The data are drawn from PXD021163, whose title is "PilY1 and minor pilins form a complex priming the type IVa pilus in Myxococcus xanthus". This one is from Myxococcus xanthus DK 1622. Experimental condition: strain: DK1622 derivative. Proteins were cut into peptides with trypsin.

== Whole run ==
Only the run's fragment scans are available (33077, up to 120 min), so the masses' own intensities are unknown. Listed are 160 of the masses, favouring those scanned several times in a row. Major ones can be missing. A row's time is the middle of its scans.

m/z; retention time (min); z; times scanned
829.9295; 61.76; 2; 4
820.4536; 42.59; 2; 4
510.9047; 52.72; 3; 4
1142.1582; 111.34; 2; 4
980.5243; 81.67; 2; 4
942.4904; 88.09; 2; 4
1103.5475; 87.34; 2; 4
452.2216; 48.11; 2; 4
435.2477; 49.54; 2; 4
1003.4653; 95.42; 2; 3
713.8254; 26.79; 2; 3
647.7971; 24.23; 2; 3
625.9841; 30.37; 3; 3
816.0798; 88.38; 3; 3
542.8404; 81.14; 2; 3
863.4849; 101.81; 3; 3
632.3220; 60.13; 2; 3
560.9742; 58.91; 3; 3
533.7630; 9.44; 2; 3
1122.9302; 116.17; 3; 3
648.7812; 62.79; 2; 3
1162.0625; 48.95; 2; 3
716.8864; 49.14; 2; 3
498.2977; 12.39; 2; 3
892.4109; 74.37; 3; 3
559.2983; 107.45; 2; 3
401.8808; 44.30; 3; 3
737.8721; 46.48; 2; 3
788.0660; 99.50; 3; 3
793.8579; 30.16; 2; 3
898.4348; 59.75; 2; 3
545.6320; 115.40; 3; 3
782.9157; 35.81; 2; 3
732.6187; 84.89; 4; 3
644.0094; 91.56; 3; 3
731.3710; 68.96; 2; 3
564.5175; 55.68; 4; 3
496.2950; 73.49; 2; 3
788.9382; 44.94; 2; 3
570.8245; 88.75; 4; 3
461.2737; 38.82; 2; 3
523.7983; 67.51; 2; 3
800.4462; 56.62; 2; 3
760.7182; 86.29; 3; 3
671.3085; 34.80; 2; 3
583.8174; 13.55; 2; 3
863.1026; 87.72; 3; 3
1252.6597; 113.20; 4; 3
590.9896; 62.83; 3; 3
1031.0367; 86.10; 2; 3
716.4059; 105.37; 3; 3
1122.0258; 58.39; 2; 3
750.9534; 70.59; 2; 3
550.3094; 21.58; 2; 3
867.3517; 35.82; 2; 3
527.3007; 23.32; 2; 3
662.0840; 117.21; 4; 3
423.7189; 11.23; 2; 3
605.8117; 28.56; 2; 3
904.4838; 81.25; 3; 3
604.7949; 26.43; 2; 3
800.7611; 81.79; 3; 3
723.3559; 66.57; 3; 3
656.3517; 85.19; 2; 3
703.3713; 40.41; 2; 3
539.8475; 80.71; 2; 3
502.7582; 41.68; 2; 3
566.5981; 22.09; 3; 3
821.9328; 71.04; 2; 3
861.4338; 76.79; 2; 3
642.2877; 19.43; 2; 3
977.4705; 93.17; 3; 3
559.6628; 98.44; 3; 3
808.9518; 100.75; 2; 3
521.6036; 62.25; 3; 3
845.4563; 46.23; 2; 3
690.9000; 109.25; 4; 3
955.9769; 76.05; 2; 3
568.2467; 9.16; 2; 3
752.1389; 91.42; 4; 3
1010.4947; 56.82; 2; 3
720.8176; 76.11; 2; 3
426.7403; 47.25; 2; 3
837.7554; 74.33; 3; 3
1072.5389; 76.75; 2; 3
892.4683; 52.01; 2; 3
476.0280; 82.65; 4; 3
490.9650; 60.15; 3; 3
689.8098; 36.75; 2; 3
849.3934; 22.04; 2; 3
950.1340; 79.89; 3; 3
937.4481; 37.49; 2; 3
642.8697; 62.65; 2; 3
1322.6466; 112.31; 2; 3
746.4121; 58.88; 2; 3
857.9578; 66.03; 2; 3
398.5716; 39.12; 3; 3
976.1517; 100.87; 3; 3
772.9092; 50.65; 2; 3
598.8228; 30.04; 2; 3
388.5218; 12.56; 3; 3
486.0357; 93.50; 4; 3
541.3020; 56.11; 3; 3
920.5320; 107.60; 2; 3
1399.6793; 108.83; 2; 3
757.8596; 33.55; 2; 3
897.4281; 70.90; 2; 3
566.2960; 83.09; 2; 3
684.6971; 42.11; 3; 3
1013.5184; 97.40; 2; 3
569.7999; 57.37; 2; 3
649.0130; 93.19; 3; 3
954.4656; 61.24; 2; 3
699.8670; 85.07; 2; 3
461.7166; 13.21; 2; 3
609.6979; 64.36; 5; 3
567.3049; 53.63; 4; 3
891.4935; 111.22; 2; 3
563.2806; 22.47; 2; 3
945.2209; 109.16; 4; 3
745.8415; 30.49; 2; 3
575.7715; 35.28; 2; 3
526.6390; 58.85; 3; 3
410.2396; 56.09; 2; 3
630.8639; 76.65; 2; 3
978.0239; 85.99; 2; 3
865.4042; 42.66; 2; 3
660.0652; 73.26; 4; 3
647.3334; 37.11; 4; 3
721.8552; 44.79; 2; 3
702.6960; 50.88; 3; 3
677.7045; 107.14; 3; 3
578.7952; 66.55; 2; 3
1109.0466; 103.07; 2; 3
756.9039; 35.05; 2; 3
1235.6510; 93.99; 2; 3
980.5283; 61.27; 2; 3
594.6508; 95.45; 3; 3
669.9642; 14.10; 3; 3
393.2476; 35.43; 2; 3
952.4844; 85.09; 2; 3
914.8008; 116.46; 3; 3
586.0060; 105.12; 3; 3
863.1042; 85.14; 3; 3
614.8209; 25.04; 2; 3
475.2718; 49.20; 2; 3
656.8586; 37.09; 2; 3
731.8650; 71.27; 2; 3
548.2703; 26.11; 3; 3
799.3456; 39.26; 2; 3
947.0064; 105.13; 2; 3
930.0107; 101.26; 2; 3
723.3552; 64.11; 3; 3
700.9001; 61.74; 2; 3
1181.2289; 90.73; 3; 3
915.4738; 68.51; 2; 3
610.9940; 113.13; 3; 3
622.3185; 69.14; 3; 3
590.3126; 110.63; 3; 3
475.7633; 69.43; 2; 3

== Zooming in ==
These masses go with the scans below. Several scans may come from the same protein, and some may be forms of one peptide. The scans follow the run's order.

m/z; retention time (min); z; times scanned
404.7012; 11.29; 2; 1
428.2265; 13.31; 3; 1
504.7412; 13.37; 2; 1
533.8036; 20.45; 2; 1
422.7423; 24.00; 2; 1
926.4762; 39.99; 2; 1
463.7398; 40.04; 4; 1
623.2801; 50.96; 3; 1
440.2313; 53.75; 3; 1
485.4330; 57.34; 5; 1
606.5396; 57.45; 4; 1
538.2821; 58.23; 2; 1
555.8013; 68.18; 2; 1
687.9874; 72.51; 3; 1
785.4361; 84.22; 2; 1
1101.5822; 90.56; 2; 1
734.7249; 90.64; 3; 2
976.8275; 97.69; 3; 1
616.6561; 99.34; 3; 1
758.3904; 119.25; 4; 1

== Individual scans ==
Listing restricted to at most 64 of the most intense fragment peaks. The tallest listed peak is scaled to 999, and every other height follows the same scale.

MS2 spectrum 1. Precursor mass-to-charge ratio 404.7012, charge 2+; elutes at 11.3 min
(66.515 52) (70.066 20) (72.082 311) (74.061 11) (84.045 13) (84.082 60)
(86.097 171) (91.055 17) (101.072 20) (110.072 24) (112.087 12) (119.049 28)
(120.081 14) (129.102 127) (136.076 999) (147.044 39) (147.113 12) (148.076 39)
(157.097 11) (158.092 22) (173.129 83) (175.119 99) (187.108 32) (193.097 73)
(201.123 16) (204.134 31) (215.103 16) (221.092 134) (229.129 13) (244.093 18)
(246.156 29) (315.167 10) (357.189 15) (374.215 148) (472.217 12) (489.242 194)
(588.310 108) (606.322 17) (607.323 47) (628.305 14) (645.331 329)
Peak assignments:
72.082	immonium V
84.045	immonium Q-NH3
101.072	immonium Q
112.087	immonium R-NH3
129.102	int(GV-CO)
136.076	immonium Y
157.097	int(GV)
158.092	y1-NH3
175.119	y1
187.108	int(VD-CO)
193.097	a2
215.103	int(VD)
221.092	b2
229.129	y2-NH3
244.093	int(DQ)
246.156	y2
357.189	y3-NH3
374.215	y3
472.217	y4-NH3
489.242	y4
588.310	y5
628.305	y6-NH3
645.331	y6
Assignment: YGVDQAR (very high)

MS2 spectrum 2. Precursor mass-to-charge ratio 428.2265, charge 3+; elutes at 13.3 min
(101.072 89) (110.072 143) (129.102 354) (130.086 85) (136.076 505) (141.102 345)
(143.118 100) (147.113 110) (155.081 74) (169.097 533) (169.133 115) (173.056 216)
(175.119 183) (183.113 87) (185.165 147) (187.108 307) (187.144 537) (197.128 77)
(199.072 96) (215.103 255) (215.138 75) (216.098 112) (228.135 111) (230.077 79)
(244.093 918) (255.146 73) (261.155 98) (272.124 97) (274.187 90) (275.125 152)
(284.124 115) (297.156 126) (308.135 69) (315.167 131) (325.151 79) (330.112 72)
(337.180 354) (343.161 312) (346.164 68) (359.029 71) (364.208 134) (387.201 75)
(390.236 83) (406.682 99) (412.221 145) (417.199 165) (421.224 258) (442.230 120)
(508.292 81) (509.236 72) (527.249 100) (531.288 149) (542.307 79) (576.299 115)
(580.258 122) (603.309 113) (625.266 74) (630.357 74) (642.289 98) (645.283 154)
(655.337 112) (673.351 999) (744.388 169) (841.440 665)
Peak assignments:
129.102	y1-H2O
130.086	y1-NH3
147.113	y1
187.108	a2
215.103	b2
228.135	int(GAV)
244.093	int(DGA)
272.124	b3
284.124	int(PGE)
315.167	a4
325.151	b4-H2O
337.180	y6++
343.161	b4
390.236	y3
412.221	y8-H2O++
421.224	y8++
442.230	b5
527.249	int(PGEKD)
576.299	y5
655.337	y6-H2O
673.351	y6
744.388	y7
841.440	y8
Assignment: VDGAVPAPGEKDK (very high)

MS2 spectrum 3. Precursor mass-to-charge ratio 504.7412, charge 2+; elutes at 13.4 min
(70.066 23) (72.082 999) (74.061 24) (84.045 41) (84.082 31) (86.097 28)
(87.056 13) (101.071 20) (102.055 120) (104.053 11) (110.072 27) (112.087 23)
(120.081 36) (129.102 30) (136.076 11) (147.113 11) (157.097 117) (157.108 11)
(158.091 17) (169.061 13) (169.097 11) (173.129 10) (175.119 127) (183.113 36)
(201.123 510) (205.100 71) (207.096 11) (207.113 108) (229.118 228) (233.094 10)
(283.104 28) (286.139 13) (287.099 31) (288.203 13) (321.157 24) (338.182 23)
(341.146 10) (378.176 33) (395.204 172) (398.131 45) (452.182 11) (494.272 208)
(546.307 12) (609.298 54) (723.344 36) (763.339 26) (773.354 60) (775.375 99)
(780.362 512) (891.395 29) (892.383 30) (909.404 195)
Peak assignments:
72.082	immonium V
84.045	immonium E-H2O
87.056	immonium N
102.055	immonium E
112.087	immonium R-NH3
129.102	int(VG-CO)
136.076	immonium Y
157.097	int(VG)
157.108	y1-H2O
158.091	y1-NH3
175.119	y1
201.123	a2
229.118	b2
286.139	b3
287.099	int(GND)
321.157	y2-NH3
338.182	y2
378.176	y3-NH3
395.204	y3
494.272	y4
609.298	y5
723.344	y6
763.339	y7-NH3
780.362	y7
891.395	y8-H2O
892.383	y8-NH3
909.404	y8
Assignment: VEGNDVGYR (very high)

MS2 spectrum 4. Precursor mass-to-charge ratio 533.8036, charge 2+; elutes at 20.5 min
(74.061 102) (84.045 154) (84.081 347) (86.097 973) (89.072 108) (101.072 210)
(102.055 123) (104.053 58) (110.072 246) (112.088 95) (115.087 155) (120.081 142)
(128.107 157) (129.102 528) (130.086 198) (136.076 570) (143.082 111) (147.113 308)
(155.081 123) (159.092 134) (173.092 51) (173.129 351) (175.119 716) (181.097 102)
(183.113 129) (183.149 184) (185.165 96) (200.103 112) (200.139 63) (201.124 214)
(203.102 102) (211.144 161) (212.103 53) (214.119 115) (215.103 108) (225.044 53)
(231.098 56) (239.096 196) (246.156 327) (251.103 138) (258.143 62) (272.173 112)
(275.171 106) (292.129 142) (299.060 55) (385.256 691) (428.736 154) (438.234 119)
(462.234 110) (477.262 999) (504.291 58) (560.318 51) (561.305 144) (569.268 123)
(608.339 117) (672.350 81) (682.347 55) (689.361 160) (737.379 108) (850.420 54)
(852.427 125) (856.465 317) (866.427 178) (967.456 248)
Peak assignments:
84.081	immonium K-NH3
86.097	immonium L/I
112.088	immonium R-NH3
175.119	y1
183.149	a2
211.144	b2
212.103	int(PGG)
385.256	y3
428.736	y9++
438.234	b10-NH3++
477.262	y10++
682.347	b8
856.465	y9
Assignment: LPGGGGKDPLR (high)

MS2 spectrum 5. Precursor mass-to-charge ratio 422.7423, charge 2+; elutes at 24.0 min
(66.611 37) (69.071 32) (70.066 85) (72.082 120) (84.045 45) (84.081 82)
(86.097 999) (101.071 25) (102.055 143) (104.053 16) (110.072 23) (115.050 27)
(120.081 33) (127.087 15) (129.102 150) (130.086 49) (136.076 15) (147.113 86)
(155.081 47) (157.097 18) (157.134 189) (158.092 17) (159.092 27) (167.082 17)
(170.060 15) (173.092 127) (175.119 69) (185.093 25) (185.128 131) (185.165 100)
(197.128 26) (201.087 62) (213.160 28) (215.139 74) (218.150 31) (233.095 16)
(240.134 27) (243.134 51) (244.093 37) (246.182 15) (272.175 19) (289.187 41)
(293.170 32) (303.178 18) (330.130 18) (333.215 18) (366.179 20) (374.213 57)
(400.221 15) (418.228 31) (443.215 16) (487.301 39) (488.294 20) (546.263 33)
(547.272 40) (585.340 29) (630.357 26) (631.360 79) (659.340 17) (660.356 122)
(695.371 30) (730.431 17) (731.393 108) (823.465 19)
Peak assignments:
84.045	immonium E-H2O
84.081	immonium K-NH3
86.097	immonium L/I
102.055	immonium E
129.102	y1-H2O
130.086	y1-NH3
147.113	y1
157.134	a2
173.092	int(EA-CO)
185.128	b2
201.087	int(EA)
215.139	int(LE-CO)
218.150	y2
243.134	int(LE)
289.187	y3
330.130	int(EEA)
400.221	y4-H2O
418.228	y4
443.215	int(ALEE)
547.272	y5
660.356	y6
731.393	y7
Assignment: IALEEAAK (very high)

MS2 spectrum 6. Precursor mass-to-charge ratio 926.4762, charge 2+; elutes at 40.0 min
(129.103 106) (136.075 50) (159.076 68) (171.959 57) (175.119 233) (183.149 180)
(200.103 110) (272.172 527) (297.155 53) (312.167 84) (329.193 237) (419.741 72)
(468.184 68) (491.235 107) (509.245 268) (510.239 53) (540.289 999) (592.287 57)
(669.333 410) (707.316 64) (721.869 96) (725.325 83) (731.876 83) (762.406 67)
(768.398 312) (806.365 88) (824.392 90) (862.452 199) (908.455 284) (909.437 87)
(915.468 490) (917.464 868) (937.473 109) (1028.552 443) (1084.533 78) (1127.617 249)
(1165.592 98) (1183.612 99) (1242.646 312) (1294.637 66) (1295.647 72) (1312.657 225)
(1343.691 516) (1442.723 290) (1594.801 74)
Peak assignments:
175.119	y1
297.155	b3-H2O
312.167	y3-NH3
329.193	y3
491.235	b5-H2O
509.245	b5
540.289	y5
592.287	b6-H2O
669.333	y6
707.316	b7-H2O
725.325	b7
731.876	y13-H2O++
768.398	y7
824.392	b8
915.468	y8
917.464	precursor-H2O++
937.473	b9
1028.552	y9
1084.533	b10
1127.617	y10
1165.592	b11-H2O
1183.612	b11
1242.646	y11
1294.637	b12-H2O
1295.647	b12-H2O iso1
1312.657	b12
1343.691	y12
1594.801	y15
Assignment: EKGGHTDVLFVEPNPGR (high)

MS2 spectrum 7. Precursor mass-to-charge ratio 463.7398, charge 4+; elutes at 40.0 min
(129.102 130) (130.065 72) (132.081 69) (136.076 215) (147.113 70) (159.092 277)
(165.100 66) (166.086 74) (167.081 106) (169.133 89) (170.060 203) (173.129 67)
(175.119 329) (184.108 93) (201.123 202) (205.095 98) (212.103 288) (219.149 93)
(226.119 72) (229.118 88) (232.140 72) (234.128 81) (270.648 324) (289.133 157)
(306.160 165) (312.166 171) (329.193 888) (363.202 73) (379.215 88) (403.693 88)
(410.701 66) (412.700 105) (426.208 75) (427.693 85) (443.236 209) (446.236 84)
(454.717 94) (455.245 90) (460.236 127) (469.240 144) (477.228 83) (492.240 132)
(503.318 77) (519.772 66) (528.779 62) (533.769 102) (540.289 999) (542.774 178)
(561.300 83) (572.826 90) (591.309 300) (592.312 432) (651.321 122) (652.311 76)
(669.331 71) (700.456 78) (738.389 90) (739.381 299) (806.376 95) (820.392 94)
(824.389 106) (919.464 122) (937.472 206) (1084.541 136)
The same neutral mass as scan 6, at another charge and at about the same time. Recurring here: that scan's b8, b9, b10, y1, y3, y5 and y6.
Peak assignments:
165.100	y3++
175.119	y1
184.108	int(PN-CO)
201.123	int(VE-CO)
212.103	int(PN)
229.118	int(VE)
232.140	y2
270.648	y5++
312.166	y3-NH3
329.193	y3
403.693	b8-H2O++
412.700	b8++
426.208	y4-NH3
443.236	y4
460.236	b9-H2O++
469.240	b9++
533.769	b10-H2O++
540.289	y5
542.774	b10++
592.312	b11++
651.321	y6-H2O
652.311	y6-NH3
669.331	y6
806.376	b8-H2O
824.389	b8
919.464	b9-H2O
937.472	b9
1084.541	b10
Assignment: EKGGHTDVLFVEPNPGR (very high)

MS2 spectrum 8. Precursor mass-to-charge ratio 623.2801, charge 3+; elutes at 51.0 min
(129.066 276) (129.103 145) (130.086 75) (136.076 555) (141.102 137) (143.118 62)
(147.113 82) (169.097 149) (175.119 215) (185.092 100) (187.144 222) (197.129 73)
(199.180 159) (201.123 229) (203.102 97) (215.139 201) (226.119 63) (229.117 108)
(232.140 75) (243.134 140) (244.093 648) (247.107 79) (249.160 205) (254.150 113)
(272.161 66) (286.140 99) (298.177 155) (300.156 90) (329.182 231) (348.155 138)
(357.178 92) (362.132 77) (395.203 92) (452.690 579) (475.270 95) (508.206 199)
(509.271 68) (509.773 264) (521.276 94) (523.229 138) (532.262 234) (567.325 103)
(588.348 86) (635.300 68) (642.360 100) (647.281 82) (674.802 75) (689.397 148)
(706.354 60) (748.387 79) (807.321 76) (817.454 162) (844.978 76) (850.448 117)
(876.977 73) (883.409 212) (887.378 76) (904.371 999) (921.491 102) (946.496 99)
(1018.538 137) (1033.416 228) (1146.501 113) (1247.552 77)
Peak assignments:
129.066	b2
136.076	immonium Y
175.119	y1
185.092	int(TT-H2O)
187.144	int(TL-CO)
197.129	int(TL-H2O)
201.123	int(DL-CO)
203.102	int(TT)
215.139	int(TL)
229.117	int(DL)
232.140	y2
243.134	int(LE)
244.093	b3
329.182	a4
357.178	b4
395.203	y3
452.690	y7++
508.206	y8-H2O++
532.262	y4
674.802	y11++
807.321	y6
904.371	y7
1033.416	y8
1146.501	y9
1247.552	y10
Assignment: GADLYTTLEPC(+57.02)DHYGR (very high)
Probable second peptide in the scan: ADLEQTLSNVR, 2+, precursor 623.33. Ions: b3 300.156, y5 588.348, y6 689.397, y7 817.454, y8 946.496

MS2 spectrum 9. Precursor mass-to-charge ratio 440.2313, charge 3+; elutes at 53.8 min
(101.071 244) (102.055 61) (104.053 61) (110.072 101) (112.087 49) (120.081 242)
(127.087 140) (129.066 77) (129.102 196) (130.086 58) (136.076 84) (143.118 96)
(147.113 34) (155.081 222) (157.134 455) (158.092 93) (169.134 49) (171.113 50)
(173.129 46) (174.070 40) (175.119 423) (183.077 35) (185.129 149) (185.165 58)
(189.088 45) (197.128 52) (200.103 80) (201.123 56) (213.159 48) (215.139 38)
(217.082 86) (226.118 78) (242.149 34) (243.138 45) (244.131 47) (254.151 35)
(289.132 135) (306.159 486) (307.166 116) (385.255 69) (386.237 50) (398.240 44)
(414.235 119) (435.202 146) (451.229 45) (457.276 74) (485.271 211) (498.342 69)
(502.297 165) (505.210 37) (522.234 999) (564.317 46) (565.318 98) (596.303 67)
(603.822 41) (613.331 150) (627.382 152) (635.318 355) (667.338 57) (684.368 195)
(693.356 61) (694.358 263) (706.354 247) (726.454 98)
Peak assignments:
101.071	immonium Q
102.055	immonium E
104.053	immonium M
112.087	immonium R-NH3
143.118	int(GL-CO)
157.134	int(LA-CO)
158.092	y1-NH3
171.113	int(GL)
173.129	int(LS-CO)
175.119	y1
185.129	int(LA)
189.088	int(SE-CO)
200.103	int(AQ)
201.123	int(LS)
217.082	int(SE)
226.118	b2-H2O
242.149	int(GLA)
243.138	b5++
244.131	b2
289.132	y2-NH3
306.159	y2
307.166	b6++
386.237	a4
414.235	b4
435.202	y3
457.276	a5
485.271	b5
505.210	y4-NH3
522.234	y4
596.303	b6-NH3
613.331	b6
635.318	y5
667.338	b7-NH3
684.368	b7
706.354	y6
Assignment: DKGLAQALSEMR (high)

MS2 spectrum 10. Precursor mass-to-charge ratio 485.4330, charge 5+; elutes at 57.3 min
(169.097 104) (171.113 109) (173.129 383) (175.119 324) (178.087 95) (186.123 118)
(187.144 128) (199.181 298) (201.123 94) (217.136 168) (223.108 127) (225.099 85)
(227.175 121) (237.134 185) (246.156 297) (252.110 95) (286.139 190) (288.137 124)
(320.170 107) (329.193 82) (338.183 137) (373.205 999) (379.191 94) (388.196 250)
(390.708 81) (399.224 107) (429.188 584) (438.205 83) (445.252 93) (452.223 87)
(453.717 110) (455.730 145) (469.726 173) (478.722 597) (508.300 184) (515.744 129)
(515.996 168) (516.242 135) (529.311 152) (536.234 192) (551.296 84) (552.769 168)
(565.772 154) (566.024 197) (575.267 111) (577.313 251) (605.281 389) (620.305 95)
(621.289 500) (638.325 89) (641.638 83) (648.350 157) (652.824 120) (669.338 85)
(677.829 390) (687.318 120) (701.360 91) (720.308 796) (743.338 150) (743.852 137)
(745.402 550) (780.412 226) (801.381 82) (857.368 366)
Peak assignments:
171.113	int(LG)
173.129	int(SL-CO)
175.119	y1
201.123	int(SL)
223.108	a2
225.099	int(SH)
237.134	int(VH)
246.156	y2
252.110	int(HN)
286.139	int(GLD)
320.170	int(SLH-H2O)
338.183	int(SLH)
399.224	int(LGLD)
429.188	y7++
445.252	y4
452.223	y12+++
469.726	b8++
478.722	y8++
536.234	y9++
605.281	y5
620.305	b11++
621.289	y11++
641.638	y17+++
677.829	y12++
687.318	y18+++
720.308	y6
801.381	b7
857.368	y7
Assignment: YSLHNVSHMLGLDVHDC(+57.02)AQAR (very high)

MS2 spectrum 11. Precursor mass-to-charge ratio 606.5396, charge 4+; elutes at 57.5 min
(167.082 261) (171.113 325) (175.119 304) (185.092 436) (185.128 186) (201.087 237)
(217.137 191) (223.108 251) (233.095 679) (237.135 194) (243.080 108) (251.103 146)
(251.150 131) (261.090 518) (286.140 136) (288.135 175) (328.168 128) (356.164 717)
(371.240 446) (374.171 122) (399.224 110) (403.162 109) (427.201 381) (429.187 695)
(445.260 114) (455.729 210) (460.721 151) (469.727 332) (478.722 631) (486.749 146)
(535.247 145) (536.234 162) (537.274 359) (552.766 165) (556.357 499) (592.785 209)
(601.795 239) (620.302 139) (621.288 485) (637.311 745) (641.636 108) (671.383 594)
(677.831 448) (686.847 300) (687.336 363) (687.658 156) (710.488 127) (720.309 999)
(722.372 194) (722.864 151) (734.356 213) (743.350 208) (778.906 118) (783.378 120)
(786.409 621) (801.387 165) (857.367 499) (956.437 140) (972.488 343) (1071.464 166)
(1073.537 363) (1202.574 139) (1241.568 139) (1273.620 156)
The same neutral mass as scan 10, at another charge and at about the same time. The peaks in common include that scan's y6, y7, y7++, y8++, y9++, y11++, y12++ and y17+++.
Peak assignments:
171.113	int(LG)
175.119	y1
223.108	a2
233.095	b2-H2O
237.135	int(VH)
251.103	b2
251.150	int(LH)
286.140	int(GLD)
399.224	int(LGLD)
429.187	y7++
460.721	b8-H2O++
469.727	b8++
478.722	y8++
535.247	b9++
536.234	y9++
620.302	b11++
621.288	y11++
641.636	y17+++
677.831	y12++
720.309	y6
734.356	b13++
743.350	y13++
783.378	b7-H2O
801.387	b7
857.367	y7
956.437	y8
1071.464	y9
1241.568	y11
Assignment: YSLHNVSHMLGLDVHDC(+57.02)AQAR (very high)

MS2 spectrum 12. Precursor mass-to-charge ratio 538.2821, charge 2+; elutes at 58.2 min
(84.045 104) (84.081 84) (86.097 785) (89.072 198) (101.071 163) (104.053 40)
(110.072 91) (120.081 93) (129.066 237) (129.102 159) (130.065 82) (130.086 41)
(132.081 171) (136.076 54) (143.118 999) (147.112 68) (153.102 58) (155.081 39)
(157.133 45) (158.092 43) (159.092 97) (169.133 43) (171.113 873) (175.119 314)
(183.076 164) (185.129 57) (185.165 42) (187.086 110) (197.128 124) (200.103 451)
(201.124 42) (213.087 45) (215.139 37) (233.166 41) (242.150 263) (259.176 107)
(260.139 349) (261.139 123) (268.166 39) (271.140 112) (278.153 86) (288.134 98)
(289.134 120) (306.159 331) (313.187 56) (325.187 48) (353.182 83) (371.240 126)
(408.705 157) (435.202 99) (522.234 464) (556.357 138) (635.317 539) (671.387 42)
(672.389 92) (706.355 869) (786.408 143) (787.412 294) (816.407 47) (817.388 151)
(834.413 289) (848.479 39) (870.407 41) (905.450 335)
Relative to scan 9, this peptide measures about 243.12 Da lighter. Shared peaks include scan 9's y1, y2, y3, y4, y5 and y6. Moved by the same mass: that scan's b4 to 171.113 (b2 here), b5 to 242.150 (b3 here).
Peak assignments:
84.045	immonium E-H2O
86.097	immonium L/I
101.071	immonium Q
104.053	immonium M
143.118	a2
153.102	b2-H2O
157.133	int(LA-CO)
158.092	y1-NH3
171.113	b2
175.119	y1
185.129	int(LA)
200.103	int(AQ)
201.124	int(LS)
242.150	b3
271.140	int(AQA)
289.134	y2-NH3
306.159	y2
313.187	int(LAQ)
353.182	b4-NH3
408.705	y7-H2O++
435.202	y3
522.234	y4
635.317	y5
706.355	y6
816.407	y7-H2O
817.388	y7-NH3
834.413	y7
905.450	y8
Assignment: GLAQALSEMR (very high)

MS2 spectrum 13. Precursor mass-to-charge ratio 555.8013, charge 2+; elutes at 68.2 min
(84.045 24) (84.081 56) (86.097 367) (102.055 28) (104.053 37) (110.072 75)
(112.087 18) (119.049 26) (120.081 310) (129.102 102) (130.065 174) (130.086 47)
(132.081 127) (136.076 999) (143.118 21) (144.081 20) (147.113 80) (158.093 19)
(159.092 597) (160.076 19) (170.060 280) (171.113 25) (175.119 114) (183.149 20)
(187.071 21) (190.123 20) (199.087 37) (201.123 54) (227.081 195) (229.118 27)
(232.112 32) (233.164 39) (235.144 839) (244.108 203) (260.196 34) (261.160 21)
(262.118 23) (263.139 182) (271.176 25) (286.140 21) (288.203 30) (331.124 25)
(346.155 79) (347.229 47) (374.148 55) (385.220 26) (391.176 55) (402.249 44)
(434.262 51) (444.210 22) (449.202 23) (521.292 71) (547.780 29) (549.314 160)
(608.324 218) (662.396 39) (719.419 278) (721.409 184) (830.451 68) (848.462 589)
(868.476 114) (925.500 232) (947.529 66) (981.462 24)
Peak assignments:
84.045	immonium E-H2O
86.097	immonium L/I
102.055	immonium E
112.087	immonium R-NH3
120.081	immonium F
136.076	immonium Y
143.118	int(GI-CO)
158.093	y1-NH3
171.113	int(GI)
175.119	y1
187.071	int(EG)
201.123	int(VE-CO)
229.118	int(VE)
233.164	int(IF-CO)
235.144	a2
261.160	int(IF)
262.118	int(FN)
263.139	b2
271.176	y2-NH3
286.140	int(VEG)
288.203	y2
385.220	y3-NH3
402.249	y3
449.202	b4
549.314	y4
662.396	y5
719.419	y6
830.451	y7-H2O
848.462	y7
947.529	y8
Assignment: YVEGIFNLR (very high)

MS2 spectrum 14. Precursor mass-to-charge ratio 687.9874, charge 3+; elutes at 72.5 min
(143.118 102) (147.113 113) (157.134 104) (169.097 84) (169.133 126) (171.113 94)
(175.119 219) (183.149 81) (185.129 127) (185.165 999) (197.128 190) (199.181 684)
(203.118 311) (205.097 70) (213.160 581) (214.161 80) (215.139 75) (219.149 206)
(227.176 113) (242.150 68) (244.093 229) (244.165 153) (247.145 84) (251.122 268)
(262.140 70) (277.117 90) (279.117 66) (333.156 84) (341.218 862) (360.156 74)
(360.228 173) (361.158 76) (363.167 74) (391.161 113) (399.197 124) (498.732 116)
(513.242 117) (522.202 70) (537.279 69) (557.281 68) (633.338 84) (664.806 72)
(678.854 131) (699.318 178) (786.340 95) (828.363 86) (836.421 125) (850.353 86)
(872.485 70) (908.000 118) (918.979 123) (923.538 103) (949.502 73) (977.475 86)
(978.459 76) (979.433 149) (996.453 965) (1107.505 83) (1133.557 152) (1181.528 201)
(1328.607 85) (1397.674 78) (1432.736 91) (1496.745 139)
Peak assignments:
147.113	y1
185.165	a2
213.160	b2
214.161	b2 iso1
244.093	int(GGE)
262.140	y2
333.156	int(FGQ)
360.228	b3
391.161	int(GGEF)
399.197	y3
498.732	y8++
513.242	y4
664.806	y11++
699.318	y5
786.340	y14++
828.363	y6
979.433	y8-NH3
996.453	y8
1181.528	y10
1328.607	y11
Assignment: LVFMGGEFGQPAEWNHDK (very high)

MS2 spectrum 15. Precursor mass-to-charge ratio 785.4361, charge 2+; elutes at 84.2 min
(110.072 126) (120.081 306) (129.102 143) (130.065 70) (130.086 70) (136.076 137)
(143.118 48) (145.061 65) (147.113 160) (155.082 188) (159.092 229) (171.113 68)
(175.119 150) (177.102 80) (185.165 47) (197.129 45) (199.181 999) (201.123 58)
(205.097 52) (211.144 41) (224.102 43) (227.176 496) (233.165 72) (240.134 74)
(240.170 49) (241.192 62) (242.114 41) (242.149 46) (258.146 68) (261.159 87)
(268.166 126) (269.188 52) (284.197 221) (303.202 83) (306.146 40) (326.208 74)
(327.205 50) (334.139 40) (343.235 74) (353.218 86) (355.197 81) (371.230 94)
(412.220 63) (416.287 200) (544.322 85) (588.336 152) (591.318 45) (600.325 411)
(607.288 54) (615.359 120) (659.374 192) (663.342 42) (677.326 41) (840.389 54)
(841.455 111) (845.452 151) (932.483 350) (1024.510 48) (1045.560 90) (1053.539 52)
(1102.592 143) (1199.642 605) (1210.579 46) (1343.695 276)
Peak assignments:
129.102	y1-H2O
130.086	y1-NH3
143.118	int(IG-CO)
145.061	int(GS)
147.113	y1
155.082	int(PG)
159.092	immonium W
171.113	int(IG)
199.181	a2
201.123	int(LS)
224.102	int(GSP-H2O)
227.176	b2
240.134	int(IGS-H2O)
242.114	int(GSP)
258.146	int(IGS)
268.166	int(PGL)
284.197	b3
303.202	y3
343.235	a4
353.218	b4-H2O
355.197	int(IGSP)
371.230	b4
416.287	y4
588.336	y6
591.318	y12-H2O++
600.325	y12++
659.374	y7
663.342	y14-H2O++
845.452	y8
932.483	y9
1045.560	y10
1102.592	y11
1199.642	y12
1343.695	y14
Assignment: LIGSPGLSWAGDLGVK (very high)
Probable second peptide in the scan: FIVADAIYPEFER, 2+, precursor 785.40. Ions: y1 175.119, b2 261.159, y5 677.326, y6 840.389, y8 1024.510, y10 1210.579

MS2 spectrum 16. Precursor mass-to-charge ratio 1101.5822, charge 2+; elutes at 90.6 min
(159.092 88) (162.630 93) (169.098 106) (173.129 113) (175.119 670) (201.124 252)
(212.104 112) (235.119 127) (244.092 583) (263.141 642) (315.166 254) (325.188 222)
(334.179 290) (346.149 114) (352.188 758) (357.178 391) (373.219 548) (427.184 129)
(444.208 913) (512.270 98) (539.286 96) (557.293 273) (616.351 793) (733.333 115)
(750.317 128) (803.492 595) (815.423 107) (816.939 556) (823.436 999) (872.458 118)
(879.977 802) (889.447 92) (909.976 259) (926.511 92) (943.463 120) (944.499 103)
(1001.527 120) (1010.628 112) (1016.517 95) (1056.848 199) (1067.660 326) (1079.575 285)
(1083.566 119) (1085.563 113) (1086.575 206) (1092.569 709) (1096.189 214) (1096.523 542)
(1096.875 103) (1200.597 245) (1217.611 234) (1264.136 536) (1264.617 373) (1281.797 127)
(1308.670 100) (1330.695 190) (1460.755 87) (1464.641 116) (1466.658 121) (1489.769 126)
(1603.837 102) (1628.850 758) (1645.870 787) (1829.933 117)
Peak assignments:
169.098	int(PA)
173.129	a2
175.119	y1
201.124	b2
244.092	int(NE)
315.166	b3
357.178	int(LNE)
373.219	y3
427.184	b4-NH3
444.208	b4
539.286	b5-H2O
557.293	b5
616.351	y5
823.436	y16++
872.458	b8
879.977	y17++
943.463	y9-NH3
944.499	y18++
1001.527	y19++
1092.569	precursor-H2O++
1200.597	y12-NH3
1217.611	y12
1330.695	y13
1460.755	y14-NH3
1628.850	y16-NH3
1645.870	y16
1829.933	b18
Assignment: SLNELPAFLSGLSGAESRPTR (high)

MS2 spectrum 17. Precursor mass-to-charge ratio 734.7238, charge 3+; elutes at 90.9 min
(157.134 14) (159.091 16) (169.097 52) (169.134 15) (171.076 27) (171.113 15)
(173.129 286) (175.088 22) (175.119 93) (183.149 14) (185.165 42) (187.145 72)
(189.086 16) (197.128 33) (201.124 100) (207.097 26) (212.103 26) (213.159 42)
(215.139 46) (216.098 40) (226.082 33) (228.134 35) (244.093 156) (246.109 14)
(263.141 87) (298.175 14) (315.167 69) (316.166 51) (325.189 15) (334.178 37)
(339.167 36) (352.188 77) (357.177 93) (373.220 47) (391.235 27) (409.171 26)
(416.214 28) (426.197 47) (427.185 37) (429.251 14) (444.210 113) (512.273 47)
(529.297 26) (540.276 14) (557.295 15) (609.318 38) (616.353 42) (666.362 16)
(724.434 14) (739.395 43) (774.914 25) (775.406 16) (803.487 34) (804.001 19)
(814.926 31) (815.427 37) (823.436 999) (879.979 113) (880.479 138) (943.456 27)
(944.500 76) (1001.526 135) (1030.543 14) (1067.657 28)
Same neutral mass as scan 16, at another charge and at about the same time. The peaks in common include that scan's b5, y1, y3, y5, y16++, y17++, y18++ and y19++.
Peak assignments:
169.097	int(PA)
171.113	int(GL)
173.129	a2
175.119	y1
201.124	b2
216.098	int(SGA)
226.082	int(NE-H2O)
228.134	int(LN)
244.093	int(NE)
315.167	b3
316.166	int(PAF)
339.167	int(LNE-H2O)
357.177	int(LNE)
373.220	y3
416.214	a4
426.197	b4-H2O
427.185	b4-NH3
429.251	int(LPAF)
444.210	b4
529.297	a5
557.295	b5
609.318	y12++
616.353	y5
739.395	y14++
774.914	y15++
814.926	y16-NH3++
815.427	y16-NH3++ iso1
823.436	y16++
879.979	y17++
880.479	y17++ iso1
943.456	y9-NH3
944.500	y18++
1001.526	y19++
Assignment: SLNELPAFLSGLSGAESRPTR (very high)

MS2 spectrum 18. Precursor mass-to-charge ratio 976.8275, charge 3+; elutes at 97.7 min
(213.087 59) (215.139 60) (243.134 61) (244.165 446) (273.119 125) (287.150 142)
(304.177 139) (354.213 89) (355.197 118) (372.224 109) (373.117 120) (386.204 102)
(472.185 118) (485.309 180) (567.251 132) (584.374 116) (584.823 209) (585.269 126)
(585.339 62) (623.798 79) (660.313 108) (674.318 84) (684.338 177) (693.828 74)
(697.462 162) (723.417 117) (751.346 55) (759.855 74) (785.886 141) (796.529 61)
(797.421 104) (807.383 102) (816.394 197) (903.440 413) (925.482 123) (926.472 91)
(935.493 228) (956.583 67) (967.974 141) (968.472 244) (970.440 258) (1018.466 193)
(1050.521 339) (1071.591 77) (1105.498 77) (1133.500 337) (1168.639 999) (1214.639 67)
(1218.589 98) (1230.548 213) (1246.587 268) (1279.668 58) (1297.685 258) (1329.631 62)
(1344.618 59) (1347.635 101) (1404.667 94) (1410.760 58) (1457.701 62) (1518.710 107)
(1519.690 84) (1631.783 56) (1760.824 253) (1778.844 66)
Peak assignments:
213.087	int(PD)
215.139	int(LT)
243.134	int(LE)
244.165	y2
273.119	int(TGN)
287.150	b2-NH3
304.177	b2
354.213	y3-H2O
355.197	y3-NH3
372.224	y3
373.117	int(PDC(+57.02))
386.204	int(LTGN)
472.185	int(PDC(+57.02)V)
485.309	y4
567.251	b9++
584.374	y5
584.823	y10++
585.269	int(PDC(+57.02)VL)
623.798	b10++
660.313	b6
674.318	b11++
684.338	int(PDC(+57.02)VLV)
693.828	b12-H2O++
697.462	y6
751.346	b13-NH3++
759.855	b13++
796.529	y7
807.383	b7
816.394	b14++
970.440	b8
1071.591	y9
1133.500	b9
1168.639	y10
1218.589	a10
1246.587	b10
1279.668	y11-H2O
1297.685	y11
1329.631	b11-H2O
1347.635	b11
1404.667	b12
1410.760	y12
1518.710	b13
1631.783	b14
1760.824	b15
Assignment: FRPGSDFYYLTGNLEPDC(+57.02)VLVLQPK (very high)

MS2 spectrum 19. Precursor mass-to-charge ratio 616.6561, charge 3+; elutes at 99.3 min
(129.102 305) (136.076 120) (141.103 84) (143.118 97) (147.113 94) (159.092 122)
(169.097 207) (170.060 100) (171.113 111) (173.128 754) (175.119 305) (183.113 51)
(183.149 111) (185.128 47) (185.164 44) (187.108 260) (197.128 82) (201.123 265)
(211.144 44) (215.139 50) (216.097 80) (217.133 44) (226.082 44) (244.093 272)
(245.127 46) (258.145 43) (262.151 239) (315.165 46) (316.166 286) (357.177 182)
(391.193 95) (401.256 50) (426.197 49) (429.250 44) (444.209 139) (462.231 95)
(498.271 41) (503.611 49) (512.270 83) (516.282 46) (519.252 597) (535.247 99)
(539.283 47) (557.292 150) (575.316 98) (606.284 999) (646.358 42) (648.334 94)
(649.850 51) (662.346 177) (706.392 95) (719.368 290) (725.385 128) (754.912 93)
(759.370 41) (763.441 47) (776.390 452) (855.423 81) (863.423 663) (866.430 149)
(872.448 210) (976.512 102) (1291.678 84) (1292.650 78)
Compared with scan 17, the neutral mass is about 354.20 Da lighter. Shared peaks include scan 17's b2, b3, b4, b5 and y1. Moved by the same mass: scan 17's y5 to 262.151 (y2 here).
Peak assignments:
141.103	int(PA-CO)
143.118	int(GL-CO)
169.097	int(PA)
171.113	int(GL)
173.128	a2
175.119	y1
183.113	b2-H2O
183.149	int(LP-CO)
201.123	b2
211.144	int(LP)
216.097	int(SGA)
226.082	int(NE-H2O)
244.093	int(NE)
245.127	y2-NH3
258.145	int(LSG)
262.151	y2
315.165	b3
316.166	int(PAF)
357.177	int(LNE)
391.193	y3
426.197	b4-H2O
429.250	int(LPAF)
444.209	b4
462.231	y4
516.282	int(PAFLS)
519.252	y5
539.283	b5-H2O
557.292	b5
606.284	y6
719.368	y7
725.385	b7
759.370	y8-NH3
776.390	y8
855.423	b8-NH3
863.423	y9
872.448	b8
976.512	y10
Assignment: SLNELPAFLSGLSGAESR (very high)

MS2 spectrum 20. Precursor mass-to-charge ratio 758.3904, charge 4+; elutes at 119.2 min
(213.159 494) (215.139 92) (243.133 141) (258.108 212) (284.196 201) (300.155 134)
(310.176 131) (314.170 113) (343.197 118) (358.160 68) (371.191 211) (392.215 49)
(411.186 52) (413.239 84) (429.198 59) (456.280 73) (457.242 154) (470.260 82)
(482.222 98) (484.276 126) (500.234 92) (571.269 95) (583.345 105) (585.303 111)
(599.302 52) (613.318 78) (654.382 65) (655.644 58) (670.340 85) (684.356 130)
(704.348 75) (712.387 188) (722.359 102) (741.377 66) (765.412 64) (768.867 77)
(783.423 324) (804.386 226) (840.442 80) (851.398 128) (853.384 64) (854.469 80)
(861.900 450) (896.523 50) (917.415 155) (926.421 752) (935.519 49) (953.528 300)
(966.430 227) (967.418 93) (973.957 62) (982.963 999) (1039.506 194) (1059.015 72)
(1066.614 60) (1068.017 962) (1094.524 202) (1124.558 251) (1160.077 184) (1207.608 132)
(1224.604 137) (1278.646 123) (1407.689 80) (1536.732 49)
Peak assignments:
213.159	b2
215.139	int(LE-CO)
243.133	int(LE)
258.108	int(AEG)
284.196	b3
300.155	int(EGL)
310.176	y2
314.170	int(LAE)
358.160	int(LED)
371.191	int(LAEG)
413.239	b4
429.198	int(EGLE)
457.242	y3
470.260	b5
583.345	b6
585.303	y4
655.644	y16+++
704.348	y11++
712.387	b7
722.359	y5
765.412	b8-H2O
768.867	y12++
783.423	b8
804.386	y13++
851.398	y6
853.384	y14-NH3++
861.900	y14++
917.415	y15-H2O++
926.421	y15++
935.519	b10-H2O
953.528	b10
966.430	y7
973.957	y16-H2O++
982.963	y16++
1039.506	y17++
1059.015	y18-H2O++
1066.614	b11
1068.017	y18++
1094.524	y8
1124.558	y19++
1160.077	y20++
1207.608	y9
1224.604	y21++
1278.646	y10
1407.689	y11
1536.732	y12
Assignment: VLAEGLEALGILEDAEEALKDEHQFYK (very high)

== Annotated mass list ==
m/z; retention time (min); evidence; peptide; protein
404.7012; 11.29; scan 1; YGVDQAR; pepP
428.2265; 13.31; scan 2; VDGAVPAPGEKDK; pepP
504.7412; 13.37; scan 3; VEGNDVGYR; pepP
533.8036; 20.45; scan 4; LPGGGGKDPLR; ribD
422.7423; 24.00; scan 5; IALEEAAK; ribD
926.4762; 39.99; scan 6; EKGGHTDVLFVEPNPGR; pepP
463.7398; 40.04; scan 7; EKGGHTDVLFVEPNPGR; pepP
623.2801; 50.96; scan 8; GADLYTTLEPC(+57.02)DHYGR; ribD
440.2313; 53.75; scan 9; DKGLAQALSEMR; pepP
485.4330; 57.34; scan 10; YSLHNVSHMLGLDVHDC(+57.02)AQAR; pepP
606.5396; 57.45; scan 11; YSLHNVSHMLGLDVHDC(+57.02)AQAR; pepP
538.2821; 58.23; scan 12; GLAQALSEMR; pepP
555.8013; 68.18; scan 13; YVEGIFNLR; pepP
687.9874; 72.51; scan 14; LVFMGGEFGQPAEWNHDK; glgB
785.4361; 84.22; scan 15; LIGSPGLSWAGDLGVK; ribD
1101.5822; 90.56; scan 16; SLNELPAFLSGLSGAESRPTR; pepP
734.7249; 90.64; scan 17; SLNELPAFLSGLSGAESRPTR; pepP
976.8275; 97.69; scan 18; FRPGSDFYYLTGNLEPDC(+57.02)VLVLQPK; pepP
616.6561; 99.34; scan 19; SLNELPAFLSGLSGAESR; pepP
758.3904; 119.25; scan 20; VLAEGLEALGILEDAEEALKDEHQFYK; pepP

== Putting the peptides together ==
- Scans 1, 2, 3, 6, 7, 9, 10, 11, 12, 13, 16, 17, 18, 19 and 20: 12 peptides of Xaa-Pro aminopeptidase (pepP, Q1DAR8). These scans cover residues 107-148, 177-204, 213-235, 272-280, 283-291, 382-408 and 410-430 of its 516 residues.
- Scans 4, 5, 8 and 15: 4 peptides of Riboflavin biosynthesis protein RibD (ribD, Q1D347). These scans cover residues 34-41, 90-105, 233-243 and 346-361 of its 387 residues.